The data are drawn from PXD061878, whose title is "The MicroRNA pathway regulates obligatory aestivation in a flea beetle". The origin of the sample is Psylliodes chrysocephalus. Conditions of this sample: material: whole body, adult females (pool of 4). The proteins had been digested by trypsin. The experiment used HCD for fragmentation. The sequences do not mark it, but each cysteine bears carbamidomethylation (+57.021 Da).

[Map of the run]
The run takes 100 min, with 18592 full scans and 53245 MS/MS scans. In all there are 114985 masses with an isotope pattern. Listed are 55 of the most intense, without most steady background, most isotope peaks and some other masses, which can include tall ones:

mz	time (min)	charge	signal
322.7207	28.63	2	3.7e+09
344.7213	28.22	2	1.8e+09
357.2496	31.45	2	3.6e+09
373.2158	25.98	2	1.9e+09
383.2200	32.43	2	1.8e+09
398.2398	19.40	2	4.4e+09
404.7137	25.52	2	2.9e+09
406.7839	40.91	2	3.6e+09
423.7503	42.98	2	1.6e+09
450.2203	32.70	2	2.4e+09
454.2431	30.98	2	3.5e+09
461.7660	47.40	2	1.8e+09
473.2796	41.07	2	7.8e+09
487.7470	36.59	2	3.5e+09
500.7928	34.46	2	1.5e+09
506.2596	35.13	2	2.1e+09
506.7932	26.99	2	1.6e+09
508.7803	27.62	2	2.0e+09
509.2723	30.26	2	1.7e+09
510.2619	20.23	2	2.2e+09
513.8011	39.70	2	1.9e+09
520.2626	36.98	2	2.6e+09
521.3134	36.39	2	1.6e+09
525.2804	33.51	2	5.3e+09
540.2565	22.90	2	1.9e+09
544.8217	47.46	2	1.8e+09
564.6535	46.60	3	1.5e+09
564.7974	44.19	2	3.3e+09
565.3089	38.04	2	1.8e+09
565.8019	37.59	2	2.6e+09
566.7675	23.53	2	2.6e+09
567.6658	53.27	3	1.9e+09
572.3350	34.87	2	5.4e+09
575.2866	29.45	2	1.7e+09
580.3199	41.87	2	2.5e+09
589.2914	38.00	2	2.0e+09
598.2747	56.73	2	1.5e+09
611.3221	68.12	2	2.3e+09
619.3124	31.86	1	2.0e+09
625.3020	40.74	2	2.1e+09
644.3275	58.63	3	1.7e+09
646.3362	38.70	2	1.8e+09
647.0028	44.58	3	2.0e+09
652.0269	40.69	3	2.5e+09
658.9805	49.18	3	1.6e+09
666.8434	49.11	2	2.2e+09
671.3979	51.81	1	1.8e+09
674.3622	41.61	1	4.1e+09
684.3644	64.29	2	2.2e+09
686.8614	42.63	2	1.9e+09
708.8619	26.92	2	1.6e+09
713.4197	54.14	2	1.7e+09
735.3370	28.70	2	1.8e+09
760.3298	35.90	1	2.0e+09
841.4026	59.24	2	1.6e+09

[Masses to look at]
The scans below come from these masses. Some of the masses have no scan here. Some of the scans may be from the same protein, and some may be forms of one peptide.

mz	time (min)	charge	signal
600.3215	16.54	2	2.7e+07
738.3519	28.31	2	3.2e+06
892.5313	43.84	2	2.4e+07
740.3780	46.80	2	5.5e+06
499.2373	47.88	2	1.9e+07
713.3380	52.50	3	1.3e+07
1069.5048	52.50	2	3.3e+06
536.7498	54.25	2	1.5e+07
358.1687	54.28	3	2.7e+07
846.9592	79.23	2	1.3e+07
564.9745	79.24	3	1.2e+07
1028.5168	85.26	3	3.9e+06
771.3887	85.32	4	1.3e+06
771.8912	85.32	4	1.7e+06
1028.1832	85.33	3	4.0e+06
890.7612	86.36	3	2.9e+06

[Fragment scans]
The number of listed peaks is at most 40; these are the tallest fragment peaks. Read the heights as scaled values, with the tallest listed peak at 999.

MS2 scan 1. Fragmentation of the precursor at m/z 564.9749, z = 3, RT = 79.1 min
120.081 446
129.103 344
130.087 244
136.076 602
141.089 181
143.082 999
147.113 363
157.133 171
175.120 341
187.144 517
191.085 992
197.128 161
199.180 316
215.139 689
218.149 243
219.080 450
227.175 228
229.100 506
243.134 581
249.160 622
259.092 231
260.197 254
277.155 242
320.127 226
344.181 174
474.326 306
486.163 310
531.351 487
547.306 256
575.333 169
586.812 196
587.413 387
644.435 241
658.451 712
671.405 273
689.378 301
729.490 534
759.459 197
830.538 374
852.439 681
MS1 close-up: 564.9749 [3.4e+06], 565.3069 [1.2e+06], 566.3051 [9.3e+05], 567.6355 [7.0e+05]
Best hit: SMTLEEATTAALTILK [firm, 99%]
What each peak is:
120.081 446 unknown
129.103 344 y1-H2O
130.087 244 y1-NH3
136.076 602 unknown
141.089 181 unknown
143.082 999 unknown
147.113 363 y1
157.133 171 unknown
175.120 341 unknown
187.144 517 y3(2+)
191.085 992 a2
197.128 161 unknown
199.180 316 unknown
215.139 689 unknown
218.149 243 unknown
219.080 450 b2
227.175 228 unknown
229.100 506 unknown
243.134 581 unknown
249.160 622 unknown
259.092 231 unknown
260.197 254 y2
277.155 242 unknown
320.127 226 b3
344.181 174 internal-TLE
474.326 306 y4
486.163 310 unknown
531.351 487 unknown
547.306 256 unknown
575.333 169 unknown
586.812 196 unknown
587.413 387 y5
644.435 241 unknown
658.451 712 y6
671.405 273 unknown
689.378 301 unknown
729.490 534 y7
759.459 197 unknown
830.538 374 y8
852.439 681 unknown

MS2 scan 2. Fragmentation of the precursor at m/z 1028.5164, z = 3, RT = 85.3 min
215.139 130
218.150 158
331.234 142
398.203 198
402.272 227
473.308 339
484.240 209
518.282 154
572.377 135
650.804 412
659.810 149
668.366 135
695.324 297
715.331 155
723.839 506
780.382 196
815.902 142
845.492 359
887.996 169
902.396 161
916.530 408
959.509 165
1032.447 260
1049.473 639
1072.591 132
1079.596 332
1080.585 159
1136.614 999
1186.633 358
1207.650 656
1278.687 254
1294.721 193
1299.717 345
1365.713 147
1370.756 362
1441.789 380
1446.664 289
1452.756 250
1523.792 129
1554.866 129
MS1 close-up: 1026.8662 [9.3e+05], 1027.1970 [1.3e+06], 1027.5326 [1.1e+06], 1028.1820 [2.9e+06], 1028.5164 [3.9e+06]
Best hit: IAICSENNFPTAAGLASSAAGYACLVAALAK as its M+1 isotope [firm, 99%]
What each peak is:
215.139 130 unknown
218.150 158 y2
331.234 142 y3
398.203 198 internal-PTAAG
402.272 227 y4
473.308 339 y5
484.240 209 unknown
518.282 154 unknown
572.377 135 y6
650.804 412 unknown
659.810 149 unknown
668.366 135 unknown
695.324 297 unknown
715.331 155 unknown
723.839 506 unknown
780.382 196 unknown
815.902 142 unknown
845.492 359 y8
887.996 169 unknown
902.396 161 b8
916.530 408 y9
959.509 165 unknown
1032.447 260 b9-NH3
1049.473 639 b9
1072.591 132 unknown
1079.596 332 y10
1080.585 159 unknown
1136.614 999 y11
1186.633 358 unknown
1207.650 656 y12
1278.687 254 y13
1294.721 193 unknown
1299.717 345 unknown
1365.713 147 y14
1370.756 362 unknown
1441.789 380 unknown
1446.664 289 b14
1452.756 250 y15
1523.792 129 y16
1554.866 129 unknown

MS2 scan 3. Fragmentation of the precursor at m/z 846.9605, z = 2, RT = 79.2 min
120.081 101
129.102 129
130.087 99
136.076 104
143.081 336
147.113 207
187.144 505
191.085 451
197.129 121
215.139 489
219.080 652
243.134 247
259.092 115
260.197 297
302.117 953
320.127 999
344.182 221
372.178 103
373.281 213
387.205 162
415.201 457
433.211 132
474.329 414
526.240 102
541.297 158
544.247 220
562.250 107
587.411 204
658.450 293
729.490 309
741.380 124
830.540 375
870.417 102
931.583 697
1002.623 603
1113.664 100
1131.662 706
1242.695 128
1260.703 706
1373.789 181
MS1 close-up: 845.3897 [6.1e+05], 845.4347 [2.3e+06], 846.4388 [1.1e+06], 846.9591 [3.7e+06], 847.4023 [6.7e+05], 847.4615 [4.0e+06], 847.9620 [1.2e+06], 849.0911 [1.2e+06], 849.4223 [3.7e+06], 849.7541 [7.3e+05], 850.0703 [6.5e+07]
The same neutral mass as scan 1, in a different charge state and at about the same time. Shared peaks include scan 1's b3, y1, y2, y4, y5, y6, y7 and y8.
Best hit: SMTLEEATTAALTILK [firm, 99%]
What each peak is:
120.081 101 unknown
129.102 129 y1-H2O
130.087 99 y1-NH3
136.076 104 unknown
143.081 336 internal-AA
147.113 207 y1
187.144 505 internal-TL-CO
191.085 451 a2
197.129 121 internal-TL-H2O
215.139 489 internal-TL
219.080 652 b2
243.134 247 internal-LE
259.092 115 internal-EE
260.197 297 y2
302.117 953 b3-H2O
320.127 999 b3
344.182 221 internal-TLE
372.178 103 internal-LEE
373.281 213 y3
387.205 162 unknown
415.201 457 b4-H2O
433.211 132 b4
474.329 414 y4
526.240 102 unknown
541.297 158 unknown
544.247 220 b5-H2O
562.250 107 b5
587.411 204 y5
658.450 293 y6
729.490 309 y7
741.380 124 unknown
830.540 375 y8
870.417 102 unknown
931.583 697 y9
1002.623 603 y10
1113.664 100 unknown
1131.662 706 y11
1242.695 128 y12-H2O
1260.703 706 y12
1373.789 181 y13

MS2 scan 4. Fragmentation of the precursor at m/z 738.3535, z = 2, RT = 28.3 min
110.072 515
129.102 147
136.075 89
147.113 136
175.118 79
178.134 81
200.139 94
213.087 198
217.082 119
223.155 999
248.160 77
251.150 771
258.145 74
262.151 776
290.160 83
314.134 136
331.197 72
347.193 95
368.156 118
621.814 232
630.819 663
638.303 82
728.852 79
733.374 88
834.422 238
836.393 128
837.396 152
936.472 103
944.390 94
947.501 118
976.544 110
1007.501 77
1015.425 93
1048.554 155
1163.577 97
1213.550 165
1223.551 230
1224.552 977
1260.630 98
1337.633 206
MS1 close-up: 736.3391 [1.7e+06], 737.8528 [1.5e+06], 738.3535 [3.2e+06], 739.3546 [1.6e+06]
Best hit: HIGCAVSGLMADSR as its M+2 isotope [fair, 80%]
What each peak is:
110.072 515 immonium H
129.102 147 unknown
136.075 89 unknown
147.113 136 unknown
175.118 79 y1
178.134 81 unknown
200.139 94 unknown
213.087 198 unknown
217.082 119 unknown
223.155 999 a2
248.160 77 unknown
251.150 771 b2
258.145 74 internal-AVS
262.151 776 y2
290.160 83 b3-H2O
314.134 136 unknown
331.197 72 unknown
347.193 95 unknown
368.156 118 unknown
621.814 232 unknown
630.819 663 unknown
638.303 82 b6
728.852 79 unknown
733.374 88 unknown
834.422 238 unknown
836.393 128 y8
837.396 152 y8 isotope
936.472 103 unknown
944.390 94 unknown
947.501 118 unknown
976.544 110 unknown
1007.501 77 unknown
1015.425 93 unknown
1048.554 155 unknown
1163.577 97 unknown
1213.550 165 unknown
1223.551 230 y12
1224.552 977 y12 isotope
1260.630 98 unknown
1337.633 206 unknown

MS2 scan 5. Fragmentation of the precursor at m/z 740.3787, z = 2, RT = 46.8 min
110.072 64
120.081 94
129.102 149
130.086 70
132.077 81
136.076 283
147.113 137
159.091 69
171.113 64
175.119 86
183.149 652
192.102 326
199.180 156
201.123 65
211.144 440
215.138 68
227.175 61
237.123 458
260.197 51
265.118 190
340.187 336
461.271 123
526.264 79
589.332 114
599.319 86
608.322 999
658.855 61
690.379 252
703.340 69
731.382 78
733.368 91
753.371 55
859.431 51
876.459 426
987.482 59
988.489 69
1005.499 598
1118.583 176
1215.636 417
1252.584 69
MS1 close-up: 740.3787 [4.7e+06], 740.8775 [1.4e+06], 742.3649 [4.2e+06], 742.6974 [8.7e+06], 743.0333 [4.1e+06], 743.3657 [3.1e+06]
Best hit: YTPLEWTQSNLK [firm, 99%]
What each peak is:
110.072 64 unknown
120.081 94 unknown
129.102 149 y1-H2O
130.086 70 y1-NH3
132.077 81 unknown
136.076 283 immonium Y
147.113 137 y1
159.091 69 immonium W
171.113 64 unknown
175.119 86 unknown
183.149 652 internal-PL-CO
192.102 326 unknown
199.180 156 unknown
201.123 65 unknown
211.144 440 internal-PL
215.138 68 unknown
227.175 61 unknown
237.123 458 a2
260.197 51 y2
265.118 190 b2
340.187 336 internal-PLE
461.271 123 y4
526.264 79 internal-PLEW
589.332 114 y5
599.319 86 y10-H2O(2+)
608.322 999 y10(2+)
658.855 61 unknown
690.379 252 y6
703.340 69 unknown
731.382 78 unknown
733.368 91 unknown
753.371 55 unknown
859.431 51 y7-NH3
876.459 426 y7
987.482 59 y8-H2O
988.489 69 y8-H2O isotope
1005.499 598 y8
1118.583 176 y9
1215.636 417 y10
1252.584 69 unknown

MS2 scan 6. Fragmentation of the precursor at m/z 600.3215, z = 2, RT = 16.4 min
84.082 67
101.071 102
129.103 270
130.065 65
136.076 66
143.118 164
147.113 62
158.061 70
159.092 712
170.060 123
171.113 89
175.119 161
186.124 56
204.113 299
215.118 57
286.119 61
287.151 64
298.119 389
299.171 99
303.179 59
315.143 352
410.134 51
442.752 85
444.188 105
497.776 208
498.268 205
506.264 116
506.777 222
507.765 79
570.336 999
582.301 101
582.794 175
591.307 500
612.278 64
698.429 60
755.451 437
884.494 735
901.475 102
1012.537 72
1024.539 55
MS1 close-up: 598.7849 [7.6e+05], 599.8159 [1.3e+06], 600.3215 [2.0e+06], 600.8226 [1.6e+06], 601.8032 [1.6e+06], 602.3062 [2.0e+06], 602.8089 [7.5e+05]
Best hit: GIQAQEQGQLK [tentative, 40%]
What each peak is:
84.082 67 immonium K-NH3
101.071 102 immonium Q
129.103 270 y1-H2O
130.065 65 unknown
136.076 66 unknown
143.118 164 a2
147.113 62 y1
158.061 70 unknown
159.092 712 unknown
170.060 123 unknown
171.113 89 b2
175.119 161 unknown
186.124 56 unknown
204.113 299 unknown
215.118 57 unknown
286.119 61 unknown
287.151 64 unknown
298.119 389 unknown
299.171 99 b3
303.179 59 unknown
315.143 352 unknown
410.134 51 unknown
442.752 85 unknown
444.188 105 unknown
497.776 208 unknown
498.268 205 b5
506.264 116 y9-H2O(2+)
506.777 222 unknown
507.765 79 unknown
570.336 999 unknown
582.301 101 unknown
582.794 175 unknown
591.307 500 unknown
612.278 64 unknown
698.429 60 unknown
755.451 437 unknown
884.494 735 unknown
901.475 102 y8
1012.537 72 unknown
1024.539 55 unknown

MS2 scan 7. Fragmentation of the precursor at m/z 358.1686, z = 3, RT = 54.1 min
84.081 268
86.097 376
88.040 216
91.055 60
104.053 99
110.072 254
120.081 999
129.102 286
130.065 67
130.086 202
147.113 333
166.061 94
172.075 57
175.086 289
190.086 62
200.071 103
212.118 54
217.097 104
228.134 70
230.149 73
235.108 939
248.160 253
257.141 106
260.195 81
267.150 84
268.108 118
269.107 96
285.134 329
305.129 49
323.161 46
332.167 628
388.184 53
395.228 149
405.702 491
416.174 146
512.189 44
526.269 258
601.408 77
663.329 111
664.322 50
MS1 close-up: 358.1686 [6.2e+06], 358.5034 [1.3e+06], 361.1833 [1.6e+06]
Best hit: DFFHMFTK [firm, 99%]
What each peak is:
84.081 268 immonium K-NH3
86.097 376 unknown
88.040 216 a1
91.055 60 unknown
104.053 99 immonium M
110.072 254 immonium H
120.081 999 immonium F
129.102 286 y1-H2O
130.065 67 unknown
130.086 202 y1-NH3
147.113 333 y1
166.061 94 unknown
172.075 57 unknown
175.086 289 unknown
190.086 62 unknown
200.071 103 unknown
212.118 54 unknown
217.097 104 unknown
228.134 70 unknown
230.149 73 y2-H2O
235.108 939 a2
248.160 253 y2
257.141 106 internal-FH-CO
260.195 81 unknown
267.150 84 unknown
268.108 118 unknown
269.107 96 internal-HM
285.134 329 internal-FH
305.129 49 unknown
323.161 46 y5-H2O(2+)
332.167 628 y5(2+)
388.184 53 unknown
395.228 149 y3
405.702 491 y6(2+)
416.174 146 internal-FHM
512.189 44 unknown
526.269 258 y4
601.408 77 unknown
663.329 111 y5
664.322 50 unknown

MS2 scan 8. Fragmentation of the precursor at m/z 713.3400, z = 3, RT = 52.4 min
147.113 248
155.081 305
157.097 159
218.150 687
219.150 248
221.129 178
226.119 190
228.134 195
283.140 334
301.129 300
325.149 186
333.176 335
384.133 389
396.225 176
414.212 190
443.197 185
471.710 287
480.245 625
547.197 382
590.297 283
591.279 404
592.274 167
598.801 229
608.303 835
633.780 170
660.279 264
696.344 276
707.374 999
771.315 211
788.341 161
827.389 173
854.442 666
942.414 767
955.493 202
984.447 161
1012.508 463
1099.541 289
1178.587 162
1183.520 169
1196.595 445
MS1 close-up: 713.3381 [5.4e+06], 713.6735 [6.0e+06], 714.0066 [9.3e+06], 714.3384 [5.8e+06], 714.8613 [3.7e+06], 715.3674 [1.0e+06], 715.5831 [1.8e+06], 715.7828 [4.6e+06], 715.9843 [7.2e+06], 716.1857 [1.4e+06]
Best hit: GPQLYHMDPSGTFVQFDAK [firm, 99%]
What each peak is:
147.113 248 y1
155.081 305 b2
157.097 159 unknown
218.150 687 y2
219.150 248 unknown
221.129 178 unknown
226.119 190 internal-PQ
228.134 195 internal-VQ
283.140 334 b3
301.129 300 internal-YH
325.149 186 unknown
333.176 335 y3
384.133 389 internal-HMD
396.225 176 b4
414.212 190 internal-LYH
443.197 185 unknown
471.710 287 b8(2+)
480.245 625 y4
547.197 382 internal-YHMD
590.297 283 y5-H2O
591.279 404 y5-NH3
592.274 167 unknown
598.801 229 y11(2+)
608.303 835 y5
633.780 170 b12-H2O(2+)
660.279 264 unknown
696.344 276 b6
707.374 999 y6
771.315 211 unknown
788.341 161 unknown
827.389 173 b7
854.442 666 y7
942.414 767 b8
955.493 202 y8
984.447 161 unknown
1012.508 463 y9
1099.541 289 y10
1178.587 162 y11-H2O
1183.520 169 b11
1196.595 445 y11

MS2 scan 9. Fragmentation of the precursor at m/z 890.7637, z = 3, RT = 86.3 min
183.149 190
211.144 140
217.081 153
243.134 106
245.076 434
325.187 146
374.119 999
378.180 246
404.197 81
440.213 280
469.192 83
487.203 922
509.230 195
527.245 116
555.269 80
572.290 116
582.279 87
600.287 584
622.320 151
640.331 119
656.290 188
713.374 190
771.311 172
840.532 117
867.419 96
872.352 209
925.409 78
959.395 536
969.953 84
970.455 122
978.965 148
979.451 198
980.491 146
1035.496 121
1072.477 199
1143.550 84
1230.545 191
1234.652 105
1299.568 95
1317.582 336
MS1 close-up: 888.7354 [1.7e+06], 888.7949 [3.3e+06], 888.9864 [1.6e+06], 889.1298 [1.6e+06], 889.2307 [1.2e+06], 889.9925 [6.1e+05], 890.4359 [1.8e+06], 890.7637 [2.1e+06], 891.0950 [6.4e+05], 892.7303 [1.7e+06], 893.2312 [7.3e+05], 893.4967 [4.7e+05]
Best hit: DEELILPINDSISGTLSTDFMCAK as its M+1 isotope [firm, 99%]
What each peak is:
183.149 190 internal-LP-CO
211.144 140 internal-LP
217.081 153 a2
243.134 106 internal-EL
245.076 434 b2
325.187 146 internal-PIN
374.119 999 b3
378.180 246 y3
404.197 81 unknown
440.213 280 internal-PIND
469.192 83 b4-H2O
487.203 922 b4
509.230 195 unknown
527.245 116 internal-PINDS
555.269 80 unknown
572.290 116 a5
582.279 87 b5-H2O
600.287 584 b5
622.320 151 unknown
640.331 119 internal-PINDSI
656.290 188 y5
713.374 190 b6
771.311 172 y6
840.532 117 unknown
867.419 96 unknown
872.352 209 unknown
925.409 78 unknown
959.395 536 y8
969.953 84 y18-H2O(2+)
970.455 122 y18-H2O(2+) isotope
978.965 148 y18(2+)
979.451 198 unknown
980.491 146 unknown
1035.496 121 y19(2+)
1072.477 199 y9
1143.550 84 unknown
1230.545 191 y11
1234.652 105 unknown
1299.568 95 y12-H2O
1317.582 336 y12

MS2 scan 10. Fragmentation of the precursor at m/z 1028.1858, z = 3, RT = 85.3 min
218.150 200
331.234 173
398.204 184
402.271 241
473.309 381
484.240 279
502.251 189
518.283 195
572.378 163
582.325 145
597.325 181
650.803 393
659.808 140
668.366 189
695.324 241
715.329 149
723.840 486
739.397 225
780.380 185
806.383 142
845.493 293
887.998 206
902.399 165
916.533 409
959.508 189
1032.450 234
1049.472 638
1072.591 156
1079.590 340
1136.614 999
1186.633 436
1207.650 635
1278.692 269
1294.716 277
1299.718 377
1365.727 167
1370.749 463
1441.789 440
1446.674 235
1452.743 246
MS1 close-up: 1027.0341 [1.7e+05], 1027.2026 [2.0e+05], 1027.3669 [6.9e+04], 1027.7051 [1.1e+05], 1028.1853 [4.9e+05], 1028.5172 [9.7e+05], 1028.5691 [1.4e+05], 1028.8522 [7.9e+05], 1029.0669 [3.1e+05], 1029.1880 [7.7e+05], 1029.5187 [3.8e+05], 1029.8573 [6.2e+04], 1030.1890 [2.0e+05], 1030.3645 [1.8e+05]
Best hit: IAICSENNFPTAAGLASSAAGYACLVAALAK [firm, 99%]
What each peak is:
218.150 200 y2
331.234 173 y3
398.204 184 internal-PTAAG
402.271 241 y4
473.309 381 y5
484.240 279 unknown
502.251 189 unknown
518.283 195 unknown
572.378 163 y6
582.325 145 unknown
597.325 181 unknown
650.803 393 unknown
659.808 140 unknown
668.366 189 unknown
695.324 241 unknown
715.329 149 unknown
723.840 486 unknown
739.397 225 unknown
780.380 185 unknown
806.383 142 unknown
845.493 293 y8
887.998 206 unknown
902.399 165 b8
916.533 409 y9
959.508 189 unknown
1032.450 234 b9-NH3
1049.472 638 b9
1072.591 156 unknown
1079.590 340 y10
1136.614 999 y11
1186.633 436 unknown
1207.650 635 y12
1278.692 269 y13
1294.716 277 unknown
1299.718 377 unknown
1365.727 167 y14
1370.749 463 unknown
1441.789 440 unknown
1446.674 235 b14
1452.743 246 y15

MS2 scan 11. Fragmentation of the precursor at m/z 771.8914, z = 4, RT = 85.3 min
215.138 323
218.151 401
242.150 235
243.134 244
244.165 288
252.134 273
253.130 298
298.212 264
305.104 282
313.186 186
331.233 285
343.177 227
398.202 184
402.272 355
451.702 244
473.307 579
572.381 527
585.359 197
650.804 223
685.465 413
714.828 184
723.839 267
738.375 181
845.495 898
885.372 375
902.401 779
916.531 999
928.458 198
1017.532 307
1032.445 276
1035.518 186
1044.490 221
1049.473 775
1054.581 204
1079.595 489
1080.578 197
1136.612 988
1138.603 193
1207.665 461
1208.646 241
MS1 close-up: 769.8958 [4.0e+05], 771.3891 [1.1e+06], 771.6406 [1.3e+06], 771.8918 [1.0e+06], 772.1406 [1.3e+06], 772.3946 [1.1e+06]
Best hit: IAICSENNFPTAAGLASSAAGYACLVAALAK as its M+2 isotope [good, 90%]
What each peak is:
215.138 323 unknown
218.151 401 y2
242.150 235 internal-AGL
243.134 244 unknown
244.165 288 unknown
252.134 273 unknown
253.130 298 unknown
298.212 264 b3
305.104 282 unknown
313.186 186 internal-AAGL
331.233 285 y3
343.177 227 unknown
398.202 184 internal-PTAAG
402.272 355 y4
451.702 244 unknown
473.307 579 y5
572.381 527 y6
585.359 197 unknown
650.804 223 unknown
685.465 413 y7
714.828 184 unknown
723.839 267 unknown
738.375 181 unknown
845.495 898 y8
885.372 375 b8-NH3
902.401 779 b8
916.531 999 y9
928.458 198 unknown
1017.532 307 y22(2+)
1032.445 276 b9-NH3
1035.518 186 unknown
1044.490 221 unknown
1049.473 775 b9
1054.581 204 unknown
1079.595 489 y10
1080.578 197 unknown
1136.612 988 y11
1138.603 193 unknown
1207.665 461 y12
1208.646 241 unknown

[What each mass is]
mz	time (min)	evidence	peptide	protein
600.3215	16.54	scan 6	GIQAQEQGQLK (only a guess)	Uncharacterized protein (A0A9P0CTY3), if the peptide is right
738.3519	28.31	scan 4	HIGCAVSGLMADSR as its M+2 isotope (uncertain)	Proteasome subunit alpha type (A0A9P0G9H0), if the peptide is right
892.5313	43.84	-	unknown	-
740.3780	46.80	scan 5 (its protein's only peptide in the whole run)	YTPLEWTQSNLK	Tektin (A0A9P0G7N3) (rests on one peptide)
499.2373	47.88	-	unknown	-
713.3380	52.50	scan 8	GPQLYHMDPSGTFVQFDAK	Proteasome subunit alpha type (A0A9P0G9H0)
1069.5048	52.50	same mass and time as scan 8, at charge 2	GPQLYHMDPSGTFVQFDAK	Proteasome subunit alpha type (A0A9P0G9H0)
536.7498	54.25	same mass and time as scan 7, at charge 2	DFFHMFTK	Proteasome subunit alpha type (A0A9P0G9H0)
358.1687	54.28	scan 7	DFFHMFTK	Proteasome subunit alpha type (A0A9P0G9H0)
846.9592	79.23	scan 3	SMTLEEATTAALTILK	Proteasome subunit alpha type (A0A9P0G9H0)
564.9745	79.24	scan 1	SMTLEEATTAALTILK	Proteasome subunit alpha type (A0A9P0G9H0)
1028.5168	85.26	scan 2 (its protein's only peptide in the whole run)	IAICSENNFPTAAGLASSAAGYACLVAALAK as its M+1 isotope	Diphosphomevalonate decarboxylase (A0A9P0GBX9) (rests on one peptide)
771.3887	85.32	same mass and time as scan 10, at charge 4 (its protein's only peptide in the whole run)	IAICSENNFPTAAGLASSAAGYACLVAALAK	Diphosphomevalonate decarboxylase (A0A9P0GBX9) (rests on one peptide)
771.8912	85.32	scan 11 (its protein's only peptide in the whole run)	IAICSENNFPTAAGLASSAAGYACLVAALAK as its M+2 isotope	Diphosphomevalonate decarboxylase (A0A9P0GBX9) (rests on one peptide)
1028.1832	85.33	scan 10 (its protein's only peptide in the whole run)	IAICSENNFPTAAGLASSAAGYACLVAALAK	Diphosphomevalonate decarboxylase (A0A9P0GBX9) (rests on one peptide)
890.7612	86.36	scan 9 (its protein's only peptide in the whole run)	DEELILPINDSISGTLSTDFMCAK as its M+1 isotope	Diphosphomevalonate decarboxylase (A0A9P0GBX9) (rests on one peptide)

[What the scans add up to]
- Scans 1, 3, 7 and 8: 3 peptides of Proteasome subunit alpha type (PSYICH_LOCUS7983, A0A9P0G9H0). These scans cover residues 150-168, 188-203 and 224-231 of its 264 residues. Scan 4 may belong here too.
- Scans 2, 9, 10 and 11: 2 peptides of Diphosphomevalonate decarboxylase (PSYICH_LOCUS6226, A0A9P0GBX9). These scans cover residues 22-45 and 95-125 of its 381 residues.